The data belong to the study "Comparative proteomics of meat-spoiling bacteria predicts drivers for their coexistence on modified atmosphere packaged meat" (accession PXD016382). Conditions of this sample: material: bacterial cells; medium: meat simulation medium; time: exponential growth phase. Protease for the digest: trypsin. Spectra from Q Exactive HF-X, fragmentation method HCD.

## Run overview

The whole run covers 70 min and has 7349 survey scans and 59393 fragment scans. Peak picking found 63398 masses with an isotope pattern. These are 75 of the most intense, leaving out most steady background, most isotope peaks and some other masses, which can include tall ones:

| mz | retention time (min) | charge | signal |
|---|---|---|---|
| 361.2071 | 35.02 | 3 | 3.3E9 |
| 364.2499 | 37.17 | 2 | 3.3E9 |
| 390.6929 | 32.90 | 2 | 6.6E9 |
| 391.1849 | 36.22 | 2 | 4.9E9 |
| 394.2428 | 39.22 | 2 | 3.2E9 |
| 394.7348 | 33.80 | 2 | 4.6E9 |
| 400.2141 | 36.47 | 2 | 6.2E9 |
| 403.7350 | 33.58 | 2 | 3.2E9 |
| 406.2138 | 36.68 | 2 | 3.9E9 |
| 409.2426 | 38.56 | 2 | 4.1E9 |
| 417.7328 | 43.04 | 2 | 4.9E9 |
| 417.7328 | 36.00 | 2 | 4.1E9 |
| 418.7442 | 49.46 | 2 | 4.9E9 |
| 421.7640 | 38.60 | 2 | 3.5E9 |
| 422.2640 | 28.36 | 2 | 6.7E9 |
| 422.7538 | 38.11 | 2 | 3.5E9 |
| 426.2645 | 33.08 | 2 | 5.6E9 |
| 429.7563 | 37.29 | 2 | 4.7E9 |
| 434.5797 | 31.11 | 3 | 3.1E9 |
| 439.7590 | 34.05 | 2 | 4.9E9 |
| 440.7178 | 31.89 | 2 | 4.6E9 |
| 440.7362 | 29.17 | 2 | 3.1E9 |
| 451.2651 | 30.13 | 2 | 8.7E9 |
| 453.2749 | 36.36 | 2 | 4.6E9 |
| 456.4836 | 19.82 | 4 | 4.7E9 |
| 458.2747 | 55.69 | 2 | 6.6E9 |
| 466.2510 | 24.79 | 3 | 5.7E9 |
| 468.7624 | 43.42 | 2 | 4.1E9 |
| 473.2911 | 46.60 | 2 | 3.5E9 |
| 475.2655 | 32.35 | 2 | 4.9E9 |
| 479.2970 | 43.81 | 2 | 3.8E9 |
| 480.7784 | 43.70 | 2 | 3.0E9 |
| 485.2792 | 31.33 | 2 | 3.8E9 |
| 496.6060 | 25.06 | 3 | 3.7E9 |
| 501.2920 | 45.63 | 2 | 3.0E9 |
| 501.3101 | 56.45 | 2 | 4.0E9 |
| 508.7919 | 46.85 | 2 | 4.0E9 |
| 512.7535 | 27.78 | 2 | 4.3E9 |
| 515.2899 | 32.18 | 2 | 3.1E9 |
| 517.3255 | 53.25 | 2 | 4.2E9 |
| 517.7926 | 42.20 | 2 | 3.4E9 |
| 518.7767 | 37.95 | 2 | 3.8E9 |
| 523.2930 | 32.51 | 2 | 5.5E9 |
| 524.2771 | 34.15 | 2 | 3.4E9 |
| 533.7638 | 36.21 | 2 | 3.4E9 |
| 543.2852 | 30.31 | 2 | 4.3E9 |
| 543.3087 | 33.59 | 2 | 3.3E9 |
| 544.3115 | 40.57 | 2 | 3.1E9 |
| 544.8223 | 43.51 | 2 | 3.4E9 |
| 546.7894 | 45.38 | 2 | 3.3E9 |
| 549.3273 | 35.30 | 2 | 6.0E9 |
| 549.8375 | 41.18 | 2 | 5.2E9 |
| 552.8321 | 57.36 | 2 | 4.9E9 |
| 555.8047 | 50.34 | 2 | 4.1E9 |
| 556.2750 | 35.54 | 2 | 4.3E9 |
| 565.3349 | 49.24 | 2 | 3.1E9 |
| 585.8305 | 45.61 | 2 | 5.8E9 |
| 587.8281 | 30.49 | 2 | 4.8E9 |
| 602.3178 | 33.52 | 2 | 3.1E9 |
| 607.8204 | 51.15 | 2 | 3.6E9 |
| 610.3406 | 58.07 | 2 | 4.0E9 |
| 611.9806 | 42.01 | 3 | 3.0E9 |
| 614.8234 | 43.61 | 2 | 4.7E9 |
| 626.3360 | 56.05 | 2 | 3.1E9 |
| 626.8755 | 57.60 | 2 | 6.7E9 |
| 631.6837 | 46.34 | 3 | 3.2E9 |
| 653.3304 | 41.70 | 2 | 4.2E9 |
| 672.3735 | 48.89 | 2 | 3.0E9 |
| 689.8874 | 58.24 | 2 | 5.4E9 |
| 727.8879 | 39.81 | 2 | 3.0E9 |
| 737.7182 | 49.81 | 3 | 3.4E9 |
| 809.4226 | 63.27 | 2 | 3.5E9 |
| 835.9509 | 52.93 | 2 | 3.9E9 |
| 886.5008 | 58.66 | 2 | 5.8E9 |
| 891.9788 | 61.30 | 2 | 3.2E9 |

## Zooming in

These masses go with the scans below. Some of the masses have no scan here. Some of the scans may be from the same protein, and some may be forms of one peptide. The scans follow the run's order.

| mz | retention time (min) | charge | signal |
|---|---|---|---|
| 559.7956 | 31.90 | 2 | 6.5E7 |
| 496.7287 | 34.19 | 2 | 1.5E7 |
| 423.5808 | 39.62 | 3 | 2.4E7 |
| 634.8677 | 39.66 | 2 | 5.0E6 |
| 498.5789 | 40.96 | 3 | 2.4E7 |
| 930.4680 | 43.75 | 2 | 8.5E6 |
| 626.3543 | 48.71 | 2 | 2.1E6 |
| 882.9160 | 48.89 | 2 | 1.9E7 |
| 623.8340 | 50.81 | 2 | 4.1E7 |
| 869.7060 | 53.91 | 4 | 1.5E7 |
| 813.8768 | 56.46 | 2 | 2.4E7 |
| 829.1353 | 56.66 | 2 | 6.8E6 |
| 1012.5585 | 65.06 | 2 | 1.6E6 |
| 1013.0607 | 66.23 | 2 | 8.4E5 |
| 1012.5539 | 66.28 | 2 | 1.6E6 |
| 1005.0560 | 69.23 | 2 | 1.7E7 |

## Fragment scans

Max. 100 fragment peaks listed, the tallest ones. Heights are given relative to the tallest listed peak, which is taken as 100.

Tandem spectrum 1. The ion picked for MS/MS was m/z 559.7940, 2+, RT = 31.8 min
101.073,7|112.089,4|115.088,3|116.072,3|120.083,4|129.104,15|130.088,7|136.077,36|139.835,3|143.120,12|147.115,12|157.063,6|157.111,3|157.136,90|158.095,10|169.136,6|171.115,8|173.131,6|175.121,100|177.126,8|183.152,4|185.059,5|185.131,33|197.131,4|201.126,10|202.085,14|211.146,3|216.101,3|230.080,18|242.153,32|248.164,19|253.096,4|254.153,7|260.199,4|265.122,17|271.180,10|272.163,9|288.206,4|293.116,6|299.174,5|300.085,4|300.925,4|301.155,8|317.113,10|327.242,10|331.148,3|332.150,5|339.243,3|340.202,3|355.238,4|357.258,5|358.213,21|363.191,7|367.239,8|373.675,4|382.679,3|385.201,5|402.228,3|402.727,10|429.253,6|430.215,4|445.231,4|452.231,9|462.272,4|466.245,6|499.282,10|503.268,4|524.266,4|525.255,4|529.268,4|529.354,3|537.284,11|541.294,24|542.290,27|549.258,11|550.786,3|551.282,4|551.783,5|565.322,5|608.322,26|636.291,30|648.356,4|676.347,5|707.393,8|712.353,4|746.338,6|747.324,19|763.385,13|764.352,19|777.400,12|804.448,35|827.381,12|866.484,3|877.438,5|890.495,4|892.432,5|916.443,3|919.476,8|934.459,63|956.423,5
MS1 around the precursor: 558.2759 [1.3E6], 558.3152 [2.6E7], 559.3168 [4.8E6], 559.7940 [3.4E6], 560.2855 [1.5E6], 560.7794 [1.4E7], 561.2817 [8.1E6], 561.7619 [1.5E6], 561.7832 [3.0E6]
Assignment: AIGLQSGEDTK (0.99)
From: PTS fructose transporter subunit IIA (KIJ12_07580, A0A9Q3SZ22)
Annotated peaks: 147.115 (y1), 248.164 (y2), 363.191 (y3), 549.258 (y5), 636.291 (y6), 764.352 (y7), 382.679 (y7^2), 877.438 (y8), 934.459 (y9), 185.131 (b2), 242.153 (b3), 355.238 (b4), 129.104 (y1-H2O), 130.088 (y1-NH3), 746.338 (y7-H2O), 747.324 (y7-NH3), 373.675 (y7-H2O^2), 430.215 (y8-H2O^2), 916.443 (y9-H2O), 157.136 (a2), 327.242 (a4), 550.786 (parent-H2O^2), 551.282 (parent-NH3^2), 299.174 (internal GLQ), 101.073 (Q immonium)
Likely interfering peptide: SNDPVAAYQR, 2+, precursor 560.78. Ions: 175.121 (y1), 202.085 (b2), 317.113 (b3), 466.245 (y3), 537.284 (y4), 608.322 (y5), 707.393 (y6), 804.448 (y7), 919.476 (y8)

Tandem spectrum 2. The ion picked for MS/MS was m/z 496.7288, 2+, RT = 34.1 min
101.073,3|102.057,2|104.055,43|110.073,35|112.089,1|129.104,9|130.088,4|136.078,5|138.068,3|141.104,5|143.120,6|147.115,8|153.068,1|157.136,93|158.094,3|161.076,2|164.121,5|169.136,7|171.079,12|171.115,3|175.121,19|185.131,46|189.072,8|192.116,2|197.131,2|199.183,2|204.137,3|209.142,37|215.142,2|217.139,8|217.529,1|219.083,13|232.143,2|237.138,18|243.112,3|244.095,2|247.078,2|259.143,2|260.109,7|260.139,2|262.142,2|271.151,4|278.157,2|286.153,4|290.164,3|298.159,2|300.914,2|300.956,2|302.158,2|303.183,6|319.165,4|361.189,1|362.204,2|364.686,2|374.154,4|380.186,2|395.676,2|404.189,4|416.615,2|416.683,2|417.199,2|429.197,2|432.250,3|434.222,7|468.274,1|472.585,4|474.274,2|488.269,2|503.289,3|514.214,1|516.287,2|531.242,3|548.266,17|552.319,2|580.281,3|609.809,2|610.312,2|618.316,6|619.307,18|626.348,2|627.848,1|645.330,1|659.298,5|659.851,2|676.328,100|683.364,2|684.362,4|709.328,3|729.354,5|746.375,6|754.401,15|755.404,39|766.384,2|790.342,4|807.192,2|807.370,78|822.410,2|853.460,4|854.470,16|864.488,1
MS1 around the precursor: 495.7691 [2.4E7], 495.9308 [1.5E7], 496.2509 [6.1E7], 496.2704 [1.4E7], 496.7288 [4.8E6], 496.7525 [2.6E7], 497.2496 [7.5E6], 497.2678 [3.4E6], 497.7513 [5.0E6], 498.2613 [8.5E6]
Assignment: DMQDALGDK (0.90)
From: Metallophosphoesterase (C122C_0878, A0A9Q3XTW4)
Annotated peaks: 147.115 (y1), 262.142 (y2), 319.165 (y3), 432.250 (y4), 503.289 (y5), 618.316 (y6), 746.375 (y7), 247.078 (b2), 129.104 (y1-H2O), 130.088 (y1-NH3), 729.354 (y7-NH3), 364.686 (y7-H2O^2), 219.083 (a2), 101.073 (Q immonium), 104.055 (M immonium)

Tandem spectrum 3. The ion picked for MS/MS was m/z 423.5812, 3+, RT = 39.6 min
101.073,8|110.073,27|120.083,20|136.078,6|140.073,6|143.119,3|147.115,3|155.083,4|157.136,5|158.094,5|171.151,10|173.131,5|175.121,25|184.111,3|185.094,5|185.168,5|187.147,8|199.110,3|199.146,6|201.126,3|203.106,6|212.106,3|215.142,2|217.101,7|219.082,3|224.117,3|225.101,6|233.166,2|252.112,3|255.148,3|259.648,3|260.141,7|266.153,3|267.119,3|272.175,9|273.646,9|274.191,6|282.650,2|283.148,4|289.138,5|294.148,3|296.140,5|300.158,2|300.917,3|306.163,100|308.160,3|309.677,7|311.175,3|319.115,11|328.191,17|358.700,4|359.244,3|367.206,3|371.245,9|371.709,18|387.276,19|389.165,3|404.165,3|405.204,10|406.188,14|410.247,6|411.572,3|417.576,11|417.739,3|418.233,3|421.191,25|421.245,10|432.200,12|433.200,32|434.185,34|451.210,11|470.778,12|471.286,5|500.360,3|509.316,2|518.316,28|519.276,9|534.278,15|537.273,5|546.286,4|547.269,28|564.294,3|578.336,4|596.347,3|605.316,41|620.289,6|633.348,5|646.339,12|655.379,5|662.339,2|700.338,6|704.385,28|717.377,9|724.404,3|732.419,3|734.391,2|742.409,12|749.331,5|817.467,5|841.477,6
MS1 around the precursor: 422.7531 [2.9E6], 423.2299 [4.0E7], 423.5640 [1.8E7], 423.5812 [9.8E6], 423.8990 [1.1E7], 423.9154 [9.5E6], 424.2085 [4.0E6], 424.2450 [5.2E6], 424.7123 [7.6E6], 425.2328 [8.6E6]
Assignment: QTVVVSHFVPR (0.99)
From: Metallophosphoesterase (C122C_0878, A0A9Q3XTW4)
Annotated peaks: 175.121 (y1), 272.175 (y2), 371.245 (y3), 518.316 (y4), 655.379 (y5), 328.191 (y5^2), 742.409 (y6), 371.709 (y6^2), 841.477 (y7), 421.245 (y7^2), 470.778 (y8^2), 158.094 (y1-NH3), 255.148 (y2-NH3), 724.404 (y6-H2O), 212.106 (b2-H2O), 311.175 (b3-H2O), 410.247 (b4-H2O), 509.316 (b5-H2O), 596.347 (b6-H2O), 734.391 (b7-NH3), 367.206 (b7-H2O^2), 101.073 (a1), 417.576 (parent-H2O^3), 110.073 (H immonium), 120.083 (F immonium)

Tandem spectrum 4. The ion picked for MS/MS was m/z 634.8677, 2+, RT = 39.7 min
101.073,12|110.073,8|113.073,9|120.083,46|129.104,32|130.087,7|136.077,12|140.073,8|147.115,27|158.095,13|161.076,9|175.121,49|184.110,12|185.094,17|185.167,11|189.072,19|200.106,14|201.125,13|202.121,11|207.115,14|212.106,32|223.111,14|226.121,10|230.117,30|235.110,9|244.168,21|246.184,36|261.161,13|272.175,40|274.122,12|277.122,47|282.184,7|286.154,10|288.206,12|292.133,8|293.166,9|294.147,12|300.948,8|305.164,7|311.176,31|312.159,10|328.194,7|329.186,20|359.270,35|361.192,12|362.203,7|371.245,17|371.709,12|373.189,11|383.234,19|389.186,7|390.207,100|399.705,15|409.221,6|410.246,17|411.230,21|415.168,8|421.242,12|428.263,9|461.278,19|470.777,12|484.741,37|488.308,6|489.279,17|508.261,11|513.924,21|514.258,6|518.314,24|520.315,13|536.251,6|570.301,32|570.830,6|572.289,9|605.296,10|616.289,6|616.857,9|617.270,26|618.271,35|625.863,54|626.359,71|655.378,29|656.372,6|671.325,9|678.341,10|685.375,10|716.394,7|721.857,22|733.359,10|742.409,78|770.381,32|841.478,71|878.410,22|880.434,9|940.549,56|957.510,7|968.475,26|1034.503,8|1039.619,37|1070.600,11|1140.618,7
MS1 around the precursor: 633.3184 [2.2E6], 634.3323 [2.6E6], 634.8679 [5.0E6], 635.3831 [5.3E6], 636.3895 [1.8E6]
The same neutral mass as scan 3, at another charge and at about the same time. Recurring here: that scan's y4, y5, y5^2, y6, y6^2, y7, y7^2 and y8^2.
Assignment: QTVVVSHFVPR (0.99)
From: Metallophosphoesterase (C122C_0878, A0A9Q3XTW4)
Annotated peaks: 175.121 (y1), 272.175 (y2), 371.245 (y3), 518.314 (y4), 655.378 (y5), 328.194 (y5^2), 742.409 (y6), 371.709 (y6^2), 841.478 (y7), 421.242 (y7^2), 940.549 (y8), 470.777 (y8^2), 1039.619 (y9), 520.315 (y9^2), 230.117 (b2), 329.186 (b3), 158.095 (y1-NH3), 212.106 (b2-H2O), 311.176 (b3-H2O), 312.159 (b3-NH3), 410.246 (b4-H2O), 411.230 (b4-NH3), 101.073 (a1), 202.121 (a2), 625.863 (parent-H2O^2), 626.359 (parent-NH3^2), 110.073 (H immonium), 120.083 (F immonium)

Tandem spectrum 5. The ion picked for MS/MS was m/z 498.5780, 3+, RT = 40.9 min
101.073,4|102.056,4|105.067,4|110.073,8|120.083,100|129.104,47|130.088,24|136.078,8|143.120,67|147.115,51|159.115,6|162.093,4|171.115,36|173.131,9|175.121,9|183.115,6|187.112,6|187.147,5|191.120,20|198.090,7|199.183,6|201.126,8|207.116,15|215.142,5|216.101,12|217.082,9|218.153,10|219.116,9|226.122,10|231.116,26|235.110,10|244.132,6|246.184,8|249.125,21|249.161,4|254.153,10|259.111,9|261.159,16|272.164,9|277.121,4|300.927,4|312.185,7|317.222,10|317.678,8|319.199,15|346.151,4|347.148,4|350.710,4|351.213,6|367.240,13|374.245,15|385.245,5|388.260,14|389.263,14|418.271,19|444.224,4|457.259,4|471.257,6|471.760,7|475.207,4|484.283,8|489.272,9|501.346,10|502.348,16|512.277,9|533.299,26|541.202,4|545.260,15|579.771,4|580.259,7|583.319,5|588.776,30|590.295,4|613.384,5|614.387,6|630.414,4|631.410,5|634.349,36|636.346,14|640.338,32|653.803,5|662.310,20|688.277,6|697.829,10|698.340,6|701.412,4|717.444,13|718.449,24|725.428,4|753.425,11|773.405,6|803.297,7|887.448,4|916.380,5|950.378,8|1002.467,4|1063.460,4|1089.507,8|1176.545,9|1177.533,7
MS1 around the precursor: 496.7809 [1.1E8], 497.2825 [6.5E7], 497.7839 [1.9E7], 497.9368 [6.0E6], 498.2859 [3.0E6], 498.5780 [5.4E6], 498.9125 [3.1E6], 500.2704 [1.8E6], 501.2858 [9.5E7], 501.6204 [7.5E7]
Assignment: VAFSSDNHFDLNK (0.99)
From: Metallophosphoesterase (C122C_0878, A0A9Q3XTW4)
Annotated peaks: 147.115 (y1), 261.159 (y2), 374.245 (y3), 489.272 (y4), 636.346 (y5), 773.405 (y6), 887.448 (y7), 444.224 (y7^2), 1089.507 (y9), 545.260 (y9^2), 1176.545 (y10), 588.776 (y10^2), 662.310 (y11^2), 697.829 (y12^2), 171.115 (b2), 129.104 (y1-H2O), 130.088 (y1-NH3), 244.132 (y2-NH3), 471.257 (y4-H2O), 579.771 (y10-H2O^2), 580.259 (y10-NH3^2), 653.803 (y11-NH3^2), 143.120 (a2), 110.073 (H immonium), 120.083 (F immonium)

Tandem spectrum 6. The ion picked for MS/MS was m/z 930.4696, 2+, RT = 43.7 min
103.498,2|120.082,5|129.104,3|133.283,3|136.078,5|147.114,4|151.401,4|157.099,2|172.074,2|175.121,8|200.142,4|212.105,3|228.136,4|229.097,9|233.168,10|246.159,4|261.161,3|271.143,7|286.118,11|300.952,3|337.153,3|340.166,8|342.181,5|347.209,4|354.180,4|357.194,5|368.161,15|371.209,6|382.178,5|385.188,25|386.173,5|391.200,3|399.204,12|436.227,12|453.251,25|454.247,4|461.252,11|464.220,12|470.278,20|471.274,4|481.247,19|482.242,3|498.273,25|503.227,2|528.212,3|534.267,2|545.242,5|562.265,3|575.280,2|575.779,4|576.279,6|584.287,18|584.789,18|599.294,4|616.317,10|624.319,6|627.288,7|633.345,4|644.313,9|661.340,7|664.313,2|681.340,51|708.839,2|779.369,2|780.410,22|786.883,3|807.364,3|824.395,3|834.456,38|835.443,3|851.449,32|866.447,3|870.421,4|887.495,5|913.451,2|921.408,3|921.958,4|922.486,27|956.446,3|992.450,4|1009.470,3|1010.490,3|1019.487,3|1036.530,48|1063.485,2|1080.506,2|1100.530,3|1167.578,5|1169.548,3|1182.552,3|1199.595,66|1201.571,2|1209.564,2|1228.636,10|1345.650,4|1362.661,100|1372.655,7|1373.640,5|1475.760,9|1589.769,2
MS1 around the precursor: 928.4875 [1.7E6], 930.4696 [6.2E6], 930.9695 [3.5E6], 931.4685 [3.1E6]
Assignment: VGNNIYYNAAVGYNTAR (0.99)
From: Metallophosphoesterase (C122C_0878, A0A9Q3XTW4)
Annotated peaks: 175.121 (y1), 246.159 (y2), 347.209 (y3), 461.252 (y4), 624.319 (y5), 681.340 (y6), 780.410 (y7), 851.449 (y8), 922.486 (y9), 1036.530 (y10), 1199.595 (y11), 1362.661 (y12), 157.099 (b2), 271.143 (b3), 385.188 (b4), 498.273 (b5), 661.340 (b6), 664.313 (y6-NH3), 786.883 (y14-NH3^2), 368.161 (b4-NH3), 481.247 (b5-NH3), 644.313 (b6-NH3), 992.450 (b9-NH3), 129.104 (a2), 357.194 (a4), 470.278 (a5), 633.345 (a6), 921.958 (parent-NH3^2), 172.074 (internal GN), 200.142 (internal NI-CO), 228.136 (internal NI), 229.097 (internal NN), 286.118 (internal GNN), 342.181 (internal NNI), 391.200 (internal NIY), 399.204 (internal GNNI), 136.078 (Y immonium)

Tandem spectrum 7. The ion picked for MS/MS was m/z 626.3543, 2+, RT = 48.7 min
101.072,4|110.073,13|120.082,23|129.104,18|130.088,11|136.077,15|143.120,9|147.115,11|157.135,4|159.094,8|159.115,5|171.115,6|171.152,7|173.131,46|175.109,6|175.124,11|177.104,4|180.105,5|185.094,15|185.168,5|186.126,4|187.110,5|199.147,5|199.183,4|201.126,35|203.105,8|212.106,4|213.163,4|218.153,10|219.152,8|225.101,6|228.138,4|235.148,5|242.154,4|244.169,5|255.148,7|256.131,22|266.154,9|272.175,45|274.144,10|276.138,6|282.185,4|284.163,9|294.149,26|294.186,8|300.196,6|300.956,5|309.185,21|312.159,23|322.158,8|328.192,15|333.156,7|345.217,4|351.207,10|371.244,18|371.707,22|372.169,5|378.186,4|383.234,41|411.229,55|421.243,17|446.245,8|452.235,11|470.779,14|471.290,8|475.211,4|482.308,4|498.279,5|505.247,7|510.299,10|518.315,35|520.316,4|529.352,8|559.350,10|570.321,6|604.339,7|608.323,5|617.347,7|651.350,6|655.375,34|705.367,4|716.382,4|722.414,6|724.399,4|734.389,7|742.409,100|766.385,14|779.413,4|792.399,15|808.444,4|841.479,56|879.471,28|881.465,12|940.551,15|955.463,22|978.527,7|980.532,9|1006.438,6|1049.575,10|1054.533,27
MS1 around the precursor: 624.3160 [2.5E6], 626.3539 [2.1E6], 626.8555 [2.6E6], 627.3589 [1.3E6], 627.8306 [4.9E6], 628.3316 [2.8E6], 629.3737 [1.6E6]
Against scan 4, the neutral mass is about 17.03 Da lighter. The peaks in common include that scan's y5^2, y6, y6^2, y7, y7^2, y8, y8^2 and y9^2. Shifted by that mass: scan 4's b3 to 312.159.
Assignment: [-17.0265]-QTVVVSHFVPR (0.99)
From: Metallophosphoesterase (C122C_0878, A0A9Q3XTW4)
Annotated peaks: 272.175 (y2), 371.244 (y3), 518.315 (y4), 655.375 (y5), 328.192 (y5^2), 742.409 (y6), 371.707 (y6^2), 841.479 (y7), 421.243 (y7^2), 940.551 (y8), 470.779 (y8^2), 520.316 (y9^2), 312.159 (b3), 411.229 (b4), 510.299 (b5), 734.389 (b7), 881.465 (b8), 980.532 (b9), 255.148 (y2-NH3), 724.399 (y6-H2O), 294.149 (b3-H2O), 716.382 (b7-H2O), 185.094 (a2), 284.163 (a3), 383.234 (a4), 617.347 (parent-H2O^2), 159.115 (internal VS-CO), 171.152 (internal VV-CO), 173.131 (internal TV-CO), 187.110 (internal VS), 199.147 (internal VV), 201.126 (internal TV), 225.101 (internal SH), 282.185 (internal TVV-H2O), 300.196 (internal TVV), 372.169 (internal SHF), 101.072 (Q immonium), 110.073 (H immonium), 120.082 (F immonium)

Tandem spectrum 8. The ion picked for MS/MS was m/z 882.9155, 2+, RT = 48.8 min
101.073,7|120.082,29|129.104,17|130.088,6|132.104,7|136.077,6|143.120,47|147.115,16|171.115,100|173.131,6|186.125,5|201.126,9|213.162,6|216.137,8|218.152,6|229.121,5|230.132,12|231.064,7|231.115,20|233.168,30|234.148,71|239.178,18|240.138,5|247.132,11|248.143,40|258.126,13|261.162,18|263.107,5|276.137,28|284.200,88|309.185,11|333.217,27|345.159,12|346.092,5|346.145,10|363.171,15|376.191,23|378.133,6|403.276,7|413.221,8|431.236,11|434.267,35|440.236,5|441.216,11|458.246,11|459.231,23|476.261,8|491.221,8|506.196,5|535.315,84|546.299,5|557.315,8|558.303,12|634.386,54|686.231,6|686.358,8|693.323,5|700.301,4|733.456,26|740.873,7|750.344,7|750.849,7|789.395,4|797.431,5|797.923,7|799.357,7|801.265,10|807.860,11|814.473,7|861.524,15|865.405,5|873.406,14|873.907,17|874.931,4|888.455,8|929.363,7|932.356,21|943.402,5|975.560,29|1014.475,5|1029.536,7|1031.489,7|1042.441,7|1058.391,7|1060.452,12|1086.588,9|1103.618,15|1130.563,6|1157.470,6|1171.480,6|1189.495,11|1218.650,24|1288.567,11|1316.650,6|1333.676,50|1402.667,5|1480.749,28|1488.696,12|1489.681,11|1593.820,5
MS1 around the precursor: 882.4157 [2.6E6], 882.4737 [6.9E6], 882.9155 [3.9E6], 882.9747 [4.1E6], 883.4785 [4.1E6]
Assignment: QFSLVEKPDENDDDI picked at isotope +1 (0.99)
From: PTS fructose transporter subunit IIA (KIJ12_07580, A0A9Q3SZ22)
Annotated peaks: 132.104 (y1), 247.132 (y2), 932.356 (y8), 1060.452 (y9), 1189.495 (y10), 1288.567 (y11), 1488.696 (y13), 276.137 (b2), 363.171 (b3), 476.261 (b4), 1402.667 (b12), 229.121 (y2-H2O), 1042.441 (y9-H2O), 1171.480 (y10-H2O), 258.126 (b2-H2O), 345.159 (b3-H2O), 346.145 (b3-NH3), 458.246 (b4-H2O), 459.231 (b4-NH3), 557.315 (b5-H2O), 558.303 (b5-NH3), 686.358 (b6-H2O), 693.323 (b12-NH3^2), 750.344 (b13-H2O^2), 807.860 (b14-H2O^2), 101.073 (a1), 248.143 (a2), 873.406 (parent-H2O^2), 873.907 (parent-NH3^2), 346.092 (internal DDD), 686.231 (internal PDENDD), 120.082 (F immonium), 750.849 (b13-H2O^2 iso1)

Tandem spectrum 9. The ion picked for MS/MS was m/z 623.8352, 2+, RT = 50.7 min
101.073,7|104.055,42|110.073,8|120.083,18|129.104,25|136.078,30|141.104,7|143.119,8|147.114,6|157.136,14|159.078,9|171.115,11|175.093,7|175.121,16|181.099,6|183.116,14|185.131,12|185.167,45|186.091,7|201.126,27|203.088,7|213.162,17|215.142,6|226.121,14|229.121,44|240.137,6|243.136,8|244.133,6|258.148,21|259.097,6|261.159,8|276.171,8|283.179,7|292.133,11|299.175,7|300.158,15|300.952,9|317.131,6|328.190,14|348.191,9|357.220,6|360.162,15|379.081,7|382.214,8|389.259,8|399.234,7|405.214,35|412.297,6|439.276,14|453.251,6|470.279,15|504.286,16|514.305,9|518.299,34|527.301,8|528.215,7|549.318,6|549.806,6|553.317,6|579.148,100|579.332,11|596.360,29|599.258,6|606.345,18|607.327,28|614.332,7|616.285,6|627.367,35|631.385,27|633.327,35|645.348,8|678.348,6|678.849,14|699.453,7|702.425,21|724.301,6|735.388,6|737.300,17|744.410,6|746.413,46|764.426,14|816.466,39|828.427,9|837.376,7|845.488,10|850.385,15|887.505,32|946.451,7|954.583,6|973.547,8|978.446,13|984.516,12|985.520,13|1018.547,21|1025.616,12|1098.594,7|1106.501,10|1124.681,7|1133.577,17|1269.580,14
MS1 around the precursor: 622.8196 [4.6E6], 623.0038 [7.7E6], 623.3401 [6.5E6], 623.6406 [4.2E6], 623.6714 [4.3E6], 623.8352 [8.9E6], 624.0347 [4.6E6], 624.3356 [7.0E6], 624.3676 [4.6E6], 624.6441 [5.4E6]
Assignment: LDMANALLGSNK (0.99)
From: Metallophosphoesterase (C122C_0878, A0A9Q3XTW4)
Annotated peaks: 147.114 (y1), 261.159 (y2), 348.191 (y3), 405.214 (y4), 518.299 (y5), 631.385 (y6), 702.425 (y7), 816.466 (y8), 887.505 (y9), 1018.547 (y10), 1133.577 (y11), 229.121 (b2), 360.162 (b3), 616.285 (b6), 129.104 (y1-H2O), 244.133 (y2-NH3), 528.215 (b5-NH3), 599.258 (b6-NH3), 201.126 (a2), 240.137 (internal LGS-H2O), 258.148 (internal LGS), 299.175 (internal NAL), 317.131 (internal MAN), 104.055 (M immonium)
Likely interfering peptide: KIAVVTSPTGAVIEDITR, 3+, precursor 624.03. Ions: 175.121 (y1), 276.171 (y2), 412.297 (b4), 504.286 (y4), 633.327 (y5), 699.453 (b7), 746.413 (y6), 845.488 (y7), 973.547 (y9), 1025.616 (b11), 1124.681 (b12)

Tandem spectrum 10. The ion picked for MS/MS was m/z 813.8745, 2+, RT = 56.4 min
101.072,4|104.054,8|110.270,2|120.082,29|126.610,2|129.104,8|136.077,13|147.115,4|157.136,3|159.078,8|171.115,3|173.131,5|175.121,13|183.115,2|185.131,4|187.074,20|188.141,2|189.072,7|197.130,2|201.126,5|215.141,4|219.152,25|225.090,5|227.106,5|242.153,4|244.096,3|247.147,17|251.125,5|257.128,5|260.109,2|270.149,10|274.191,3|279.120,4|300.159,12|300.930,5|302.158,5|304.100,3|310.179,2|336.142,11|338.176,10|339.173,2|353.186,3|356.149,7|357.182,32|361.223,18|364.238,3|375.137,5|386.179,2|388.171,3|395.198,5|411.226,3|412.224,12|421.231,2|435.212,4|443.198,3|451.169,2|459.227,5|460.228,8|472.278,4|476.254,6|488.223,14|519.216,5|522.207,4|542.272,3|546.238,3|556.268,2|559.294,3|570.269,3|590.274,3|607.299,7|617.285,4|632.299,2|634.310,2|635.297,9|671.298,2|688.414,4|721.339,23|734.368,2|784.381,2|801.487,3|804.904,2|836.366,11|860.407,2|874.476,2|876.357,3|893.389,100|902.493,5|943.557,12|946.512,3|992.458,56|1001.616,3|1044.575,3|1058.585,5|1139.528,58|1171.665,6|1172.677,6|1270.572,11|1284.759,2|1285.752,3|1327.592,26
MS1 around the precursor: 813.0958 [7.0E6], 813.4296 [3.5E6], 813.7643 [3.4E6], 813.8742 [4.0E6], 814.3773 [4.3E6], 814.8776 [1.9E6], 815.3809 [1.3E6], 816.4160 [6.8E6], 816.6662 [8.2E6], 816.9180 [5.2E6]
Assignment: DALGMFVGDNMDSVR (0.99)
From: PTS fructose transporter subunit IIA (KIJ12_07580, A0A9Q3SZ22)
Annotated peaks: 175.121 (y1), 274.191 (y2), 361.223 (y3), 476.254 (y4), 607.299 (y5), 721.339 (y6), 836.366 (y7), 893.389 (y8), 992.458 (y9), 1139.528 (y10), 570.269 (y10^2), 1270.572 (y11), 1327.592 (y12), 187.074 (b2), 300.159 (b3), 357.182 (b4), 488.223 (b5), 635.297 (b6), 734.368 (b7), 459.227 (y4-NH3), 876.357 (y8-NH3), 339.173 (b4-H2O), 617.285 (b6-H2O), 159.078 (a2), 460.228 (a5), 157.136 (internal AL-CO), 171.115 (internal LG), 185.131 (internal AL), 189.072 (internal GM), 242.153 (internal ALG), 251.125 (internal MF-CO), 279.120 (internal MF), 302.158 (internal LGM), 336.142 (internal GMF), 104.054 (M immonium), 120.082 (F immonium)
Likely interfering peptide: VFMGAQPEEYIIDPDTELLKK, 3+, precursor 812.76. Ions: 147.115 (y1), 247.147 (b2), 435.212 (b4), 634.310 (b6), 860.407 (b8), 943.557 (y8), 1058.585 (y9), 1171.665 (y10), 1284.759 (y11)

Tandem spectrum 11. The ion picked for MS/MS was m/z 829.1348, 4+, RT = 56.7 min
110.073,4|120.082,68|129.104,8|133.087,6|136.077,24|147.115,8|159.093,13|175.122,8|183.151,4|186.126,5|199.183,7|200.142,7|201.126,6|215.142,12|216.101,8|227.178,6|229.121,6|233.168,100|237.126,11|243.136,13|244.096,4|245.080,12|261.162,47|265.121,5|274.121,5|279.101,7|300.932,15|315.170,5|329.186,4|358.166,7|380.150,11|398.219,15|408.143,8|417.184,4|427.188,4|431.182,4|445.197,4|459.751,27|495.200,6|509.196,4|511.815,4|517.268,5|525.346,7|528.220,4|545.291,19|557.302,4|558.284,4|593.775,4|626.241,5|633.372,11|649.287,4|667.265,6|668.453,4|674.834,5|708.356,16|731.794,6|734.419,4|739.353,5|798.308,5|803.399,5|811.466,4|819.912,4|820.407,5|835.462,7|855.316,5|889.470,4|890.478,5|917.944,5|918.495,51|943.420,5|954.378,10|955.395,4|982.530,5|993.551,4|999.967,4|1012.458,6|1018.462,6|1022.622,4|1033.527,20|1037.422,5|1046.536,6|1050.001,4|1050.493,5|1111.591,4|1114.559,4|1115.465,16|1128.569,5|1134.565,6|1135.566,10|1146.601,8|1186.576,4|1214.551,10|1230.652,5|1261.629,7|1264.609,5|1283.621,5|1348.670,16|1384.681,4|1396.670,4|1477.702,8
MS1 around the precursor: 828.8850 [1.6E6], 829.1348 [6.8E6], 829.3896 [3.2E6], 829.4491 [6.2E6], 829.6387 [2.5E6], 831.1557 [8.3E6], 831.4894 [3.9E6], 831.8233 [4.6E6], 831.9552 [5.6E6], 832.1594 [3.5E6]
Assignment: FIAGNHDMGN[+0.9840]GVTYDELESDIDPLYFHNK picked at isotope +1 (0.85)
From: Metallophosphoesterase (C122C_0878, A0A9Q3XTW4)
Annotated peaks: 147.115 (y1), 398.219 (y3), 545.291 (y4), 708.356 (y5), 918.495 (y7), 459.751 (y7^2), 1033.527 (y8), 517.268 (y8^2), 1146.601 (y9), 1261.629 (y10), 1348.670 (y11), 674.834 (y11^2), 1477.702 (y12), 739.353 (y12^2), 917.944 (y15^2), 1050.001 (y17^2), 261.162 (b2), 943.420 (b9), 1115.465 (b11), 1214.551 (b12), 129.104 (y1-H2O), 649.287 (b13-H2O^2), 233.168 (a2), 201.126 (internal VT), 215.142 (internal EL-CO), 229.121 (internal DI), 237.126 (internal TY-CO), 243.136 (internal EL), 245.080 (internal DE), 265.121 (internal TY), 279.101 (internal YD), 358.166 (internal DEL), 380.150 (internal TYD), 408.143 (internal YDE), 431.182 (internal SDID), 445.197 (internal LESD), 509.196 (internal TYDE), 110.073 (H immonium), 120.082 (F immonium), 136.077 (Y immonium), 1050.493 (y17^2 iso1)

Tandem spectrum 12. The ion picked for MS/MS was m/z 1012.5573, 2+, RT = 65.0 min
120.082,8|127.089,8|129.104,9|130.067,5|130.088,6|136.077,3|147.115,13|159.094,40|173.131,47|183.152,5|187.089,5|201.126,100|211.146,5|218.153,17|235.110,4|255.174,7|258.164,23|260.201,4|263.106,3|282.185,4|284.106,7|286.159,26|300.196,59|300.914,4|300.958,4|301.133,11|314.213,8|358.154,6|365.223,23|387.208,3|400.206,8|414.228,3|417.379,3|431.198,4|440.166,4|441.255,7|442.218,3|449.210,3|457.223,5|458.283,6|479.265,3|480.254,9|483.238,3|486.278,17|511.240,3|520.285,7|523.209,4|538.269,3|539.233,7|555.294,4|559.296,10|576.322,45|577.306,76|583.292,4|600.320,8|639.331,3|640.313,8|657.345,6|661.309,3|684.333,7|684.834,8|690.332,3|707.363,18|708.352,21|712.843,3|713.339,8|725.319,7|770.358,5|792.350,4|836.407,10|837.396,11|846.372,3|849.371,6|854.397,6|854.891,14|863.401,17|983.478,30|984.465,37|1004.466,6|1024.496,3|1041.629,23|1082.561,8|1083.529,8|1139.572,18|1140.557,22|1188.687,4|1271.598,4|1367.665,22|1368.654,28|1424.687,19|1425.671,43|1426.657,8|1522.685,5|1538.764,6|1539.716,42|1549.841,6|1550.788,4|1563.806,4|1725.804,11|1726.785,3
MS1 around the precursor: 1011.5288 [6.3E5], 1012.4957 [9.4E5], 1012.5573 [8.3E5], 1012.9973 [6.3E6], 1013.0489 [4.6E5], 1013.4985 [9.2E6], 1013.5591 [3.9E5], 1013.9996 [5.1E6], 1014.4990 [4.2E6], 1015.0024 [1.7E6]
Assignment: SIIFGGM[+15.9949]NFPMALNAAILK (0.90)
From: PTS fructose transporter subunit IIA (KIJ12_07580, A0A9Q3SZ22)
Annotated peaks: 147.115 (y1), 260.201 (y2), 1041.629 (y10), 1188.687 (y11), 1563.806 (y15), 201.126 (b2), 314.213 (b3), 836.407 (b8), 983.478 (b9), 129.104 (y1-H2O), 130.088 (y1-NH3), 173.131 (a2), 120.082 (F immonium)

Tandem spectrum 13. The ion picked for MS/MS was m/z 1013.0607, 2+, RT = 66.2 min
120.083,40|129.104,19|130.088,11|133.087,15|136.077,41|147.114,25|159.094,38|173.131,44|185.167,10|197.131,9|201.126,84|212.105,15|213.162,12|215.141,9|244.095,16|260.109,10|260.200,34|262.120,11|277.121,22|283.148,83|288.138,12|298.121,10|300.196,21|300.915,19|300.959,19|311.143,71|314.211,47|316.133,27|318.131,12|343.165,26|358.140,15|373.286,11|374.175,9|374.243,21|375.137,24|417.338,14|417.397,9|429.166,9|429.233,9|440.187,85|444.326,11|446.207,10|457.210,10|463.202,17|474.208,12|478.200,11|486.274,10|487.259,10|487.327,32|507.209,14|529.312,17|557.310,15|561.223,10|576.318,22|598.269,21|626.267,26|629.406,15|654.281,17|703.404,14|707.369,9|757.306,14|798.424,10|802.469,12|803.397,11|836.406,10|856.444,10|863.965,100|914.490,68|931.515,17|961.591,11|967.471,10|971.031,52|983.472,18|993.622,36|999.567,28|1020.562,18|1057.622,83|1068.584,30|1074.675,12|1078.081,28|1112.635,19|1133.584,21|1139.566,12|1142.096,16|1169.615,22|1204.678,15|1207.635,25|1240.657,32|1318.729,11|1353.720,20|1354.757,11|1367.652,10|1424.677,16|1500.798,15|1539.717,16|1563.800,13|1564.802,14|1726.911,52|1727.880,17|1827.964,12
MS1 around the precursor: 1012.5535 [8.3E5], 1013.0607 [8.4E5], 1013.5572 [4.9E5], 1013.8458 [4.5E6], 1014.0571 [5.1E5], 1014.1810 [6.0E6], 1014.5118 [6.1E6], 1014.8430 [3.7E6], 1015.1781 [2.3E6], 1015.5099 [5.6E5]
Assignment: SIIFGGMNFPM[+15.9949]ALNAAILK picked at isotope +1 (0.98)
From: PTS fructose transporter subunit IIA (KIJ12_07580, A0A9Q3SZ22)
Annotated peaks: 147.114 (y1), 260.200 (y2), 373.286 (y3), 444.326 (y4), 629.406 (y6), 1057.622 (y10), 529.312 (y10^2), 1204.678 (y11), 1318.729 (y12), 1563.800 (y15), 201.126 (b2), 314.211 (b3), 967.471 (b9), 129.104 (y1-H2O), 130.088 (y1-NH3), 993.622 (y10-CH4SO), 557.310 (b6-H2O), 173.131 (a2), 262.120 (internal FGG), 316.133 (internal PM[+15.9949]A), 120.083 (F immonium), 1564.802 (y15 iso1)

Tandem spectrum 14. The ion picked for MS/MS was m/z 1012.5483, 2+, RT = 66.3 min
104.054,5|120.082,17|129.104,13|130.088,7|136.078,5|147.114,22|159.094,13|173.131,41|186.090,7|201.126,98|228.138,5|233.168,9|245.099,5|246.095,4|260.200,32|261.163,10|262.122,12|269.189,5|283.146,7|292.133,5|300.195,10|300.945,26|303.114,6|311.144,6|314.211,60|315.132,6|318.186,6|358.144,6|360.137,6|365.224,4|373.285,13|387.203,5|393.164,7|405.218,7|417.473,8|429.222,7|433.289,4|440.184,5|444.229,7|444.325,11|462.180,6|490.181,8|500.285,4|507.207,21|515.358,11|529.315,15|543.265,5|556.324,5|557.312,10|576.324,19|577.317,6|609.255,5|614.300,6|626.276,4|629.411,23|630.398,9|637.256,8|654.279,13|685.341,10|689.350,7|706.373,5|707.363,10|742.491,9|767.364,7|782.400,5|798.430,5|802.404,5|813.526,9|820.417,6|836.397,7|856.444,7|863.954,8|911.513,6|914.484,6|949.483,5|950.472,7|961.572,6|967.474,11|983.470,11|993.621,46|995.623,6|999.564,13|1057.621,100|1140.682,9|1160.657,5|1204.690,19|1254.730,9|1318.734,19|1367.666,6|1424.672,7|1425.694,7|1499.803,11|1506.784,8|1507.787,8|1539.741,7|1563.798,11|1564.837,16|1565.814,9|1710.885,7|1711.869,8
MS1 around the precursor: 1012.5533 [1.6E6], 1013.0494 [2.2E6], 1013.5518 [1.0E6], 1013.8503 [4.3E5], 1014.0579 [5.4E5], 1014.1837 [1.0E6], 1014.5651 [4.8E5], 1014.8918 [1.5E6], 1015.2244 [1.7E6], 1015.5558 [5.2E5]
The same precursor as scan 12. A modification may sit on another residue here, which would move the fragments between the two sites. The peaks in common include that scan's b2, b3, y1, y2 and y15.
Assignment: SIIFGGMNFPM[+15.9949]ALNAAILK (0.99)
From: PTS fructose transporter subunit IIA (KIJ12_07580, A0A9Q3SZ22)
Annotated peaks: 147.114 (y1), 260.200 (y2), 373.285 (y3), 444.325 (y4), 515.358 (y5), 629.411 (y6), 742.491 (y7), 813.526 (y8), 1057.621 (y10), 529.315 (y10^2), 1204.690 (y11), 1318.734 (y12), 1506.784 (y14), 1563.798 (y15), 782.400 (y15^2), 1710.885 (y16), 201.126 (b2), 314.211 (b3), 706.373 (b7), 820.417 (b8), 967.474 (b9), 129.104 (y1-H2O), 130.088 (y1-NH3), 993.621 (y10-CH4SO), 1254.730 (y12-CH4SO), 500.285 (b5-H2O), 557.312 (b6-H2O), 802.404 (b8-H2O), 949.483 (b9-H2O), 173.131 (a2), 186.090 (internal NA), 228.138 (internal LN), 233.168 (internal IF-CO), 245.099 (internal PM[+15.9949]), 246.095 (internal MN), 261.163 (internal IF), 262.122 (internal NF), 303.114 (internal GMN), 318.186 (internal IFG), 360.137 (internal GGMN), 393.164 (internal MNF), 429.222 (internal PM[+15.9949]AL), 543.265 (internal PM[+15.9949]ALN), 614.300 (internal PM[+15.9949]ALNA), 104.054 (M immonium), 120.082 (F immonium), 1507.787 (y14 iso1)

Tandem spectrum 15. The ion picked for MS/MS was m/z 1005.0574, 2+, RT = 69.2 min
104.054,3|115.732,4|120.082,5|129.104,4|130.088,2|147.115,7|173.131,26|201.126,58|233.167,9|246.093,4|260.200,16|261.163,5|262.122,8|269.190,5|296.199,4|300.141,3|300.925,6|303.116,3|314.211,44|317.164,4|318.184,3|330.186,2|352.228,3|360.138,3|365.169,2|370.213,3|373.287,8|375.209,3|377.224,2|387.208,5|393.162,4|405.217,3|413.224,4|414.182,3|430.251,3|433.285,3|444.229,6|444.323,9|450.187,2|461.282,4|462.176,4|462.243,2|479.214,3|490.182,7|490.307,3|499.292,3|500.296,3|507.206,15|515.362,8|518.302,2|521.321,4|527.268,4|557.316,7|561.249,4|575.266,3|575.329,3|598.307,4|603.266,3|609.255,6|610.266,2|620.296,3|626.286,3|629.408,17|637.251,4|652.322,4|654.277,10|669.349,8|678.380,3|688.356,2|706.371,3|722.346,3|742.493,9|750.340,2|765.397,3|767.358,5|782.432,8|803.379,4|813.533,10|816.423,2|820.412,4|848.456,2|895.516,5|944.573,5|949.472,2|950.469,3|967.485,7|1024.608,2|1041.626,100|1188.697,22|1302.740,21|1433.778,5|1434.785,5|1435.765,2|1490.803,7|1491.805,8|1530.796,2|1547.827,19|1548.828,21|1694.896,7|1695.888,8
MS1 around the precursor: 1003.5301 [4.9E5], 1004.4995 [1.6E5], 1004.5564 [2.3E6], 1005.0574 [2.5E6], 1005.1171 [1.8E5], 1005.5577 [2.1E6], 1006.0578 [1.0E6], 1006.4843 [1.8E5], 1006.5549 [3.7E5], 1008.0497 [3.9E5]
Assignment: SIIFGGMNFPMALNAAILK picked at isotope +1 (0.99)
From: PTS fructose transporter subunit IIA (KIJ12_07580, A0A9Q3SZ22)
Annotated peaks: 147.115 (y1), 260.200 (y2), 373.287 (y3), 444.323 (y4), 515.362 (y5), 629.408 (y6), 742.493 (y7), 813.533 (y8), 944.573 (y9), 1041.626 (y10), 521.321 (y10^2), 1188.697 (y11), 1302.740 (y12), 1433.778 (y13), 1490.803 (y14), 1547.827 (y15), 1694.896 (y16), 201.126 (b2), 314.211 (b3), 461.282 (b4), 518.302 (b5), 575.329 (b6), 706.371 (b7), 820.412 (b8), 967.485 (b9), 129.104 (y1-H2O), 130.088 (y1-NH3), 1024.608 (y10-NH3), 1530.796 (y15-NH3), 296.199 (b3-H2O), 500.296 (b5-H2O), 557.316 (b6-H2O), 688.356 (b7-H2O), 803.379 (b8-NH3), 949.472 (b9-H2O), 173.131 (a2), 433.285 (a4), 490.307 (a5), 233.167 (internal IF-CO), 246.093 (internal MN), 261.163 (internal IF), 262.122 (internal NF), 300.141 (internal PMA), 303.116 (internal GMN), 318.184 (internal IFG), 360.138 (internal GGMN), 370.213 (internal ALNA), 375.209 (internal IFGG), 393.162 (internal MNF), 413.224 (internal PMAL), 450.187 (internal GMNF), 527.268 (internal PMALN), 598.307 (internal PMALNA), 104.054 (M immonium), 120.082 (F immonium), 950.469 (b9-H2O iso1), 1434.785 (y13 iso1), 1491.805 (y14 iso1), 1548.828 (y15 iso1), 1695.888 (y16 iso1)

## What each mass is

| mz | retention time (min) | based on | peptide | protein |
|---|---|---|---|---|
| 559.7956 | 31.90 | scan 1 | AIGLQSGEDTK | PTS fructose transporter subunit IIA (A0A9Q3SZ22) |
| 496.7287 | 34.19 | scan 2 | DMQDALGDK | Metallophosphoesterase (A0A9Q3XTW4) |
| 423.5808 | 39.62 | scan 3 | QTVVVSHFVPR | Metallophosphoesterase (A0A9Q3XTW4) |
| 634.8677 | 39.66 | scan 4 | QTVVVSHFVPR | Metallophosphoesterase (A0A9Q3XTW4) |
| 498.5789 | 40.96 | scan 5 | VAFSSDNHFDLNK | Metallophosphoesterase (A0A9Q3XTW4) |
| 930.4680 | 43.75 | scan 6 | VGNNIYYNAAVGYNTAR | Metallophosphoesterase (A0A9Q3XTW4) |
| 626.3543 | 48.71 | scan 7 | [-17.0265]-QTVVVSHFVPR | Metallophosphoesterase (A0A9Q3XTW4) |
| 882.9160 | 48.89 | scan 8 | QFSLVEKPDENDDDI picked at isotope +1 | PTS fructose transporter subunit IIA (A0A9Q3SZ22) |
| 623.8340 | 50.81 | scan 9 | LDMANALLGSNK | Metallophosphoesterase (A0A9Q3XTW4) |
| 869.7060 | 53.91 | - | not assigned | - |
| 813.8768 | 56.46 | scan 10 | DALGMFVGDNMDSVR | PTS fructose transporter subunit IIA (A0A9Q3SZ22) |
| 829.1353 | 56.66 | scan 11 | FIAGNHDMGN[+0.9840]GVTYDELESDIDPLYFHNK picked at isotope +1 | Metallophosphoesterase (A0A9Q3XTW4) |
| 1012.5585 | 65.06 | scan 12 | SIIFGGM[+15.9949]NFPMALNAAILK | PTS fructose transporter subunit IIA (A0A9Q3SZ22) |
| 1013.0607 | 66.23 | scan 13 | SIIFGGMNFPM[+15.9949]ALNAAILK picked at isotope +1 | PTS fructose transporter subunit IIA (A0A9Q3SZ22) |
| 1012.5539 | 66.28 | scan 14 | SIIFGGMNFPM[+15.9949]ALNAAILK | PTS fructose transporter subunit IIA (A0A9Q3SZ22) |
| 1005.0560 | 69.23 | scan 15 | SIIFGGMNFPMALNAAILK picked at isotope +1 | PTS fructose transporter subunit IIA (A0A9Q3SZ22) |

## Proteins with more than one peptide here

- Scans 1, 8, 10, 12, 13, 14 and 15: 4 peptides of PTS fructose transporter subunit IIA (KIJ12_07580, A0A9Q3SZ22). These scans cover residues 18-43, 90-108 and 130-144 of its 144 residues.
- Scans 2, 3, 4, 5, 6, 7, 9 and 11: 6 peptides of Metallophosphoesterase (C122C_0878, A0A9Q3XTW4). These scans cover residues 3-15, 56-64, 69-97, 169-179, 193-204 and 231-247 of its 269 residues.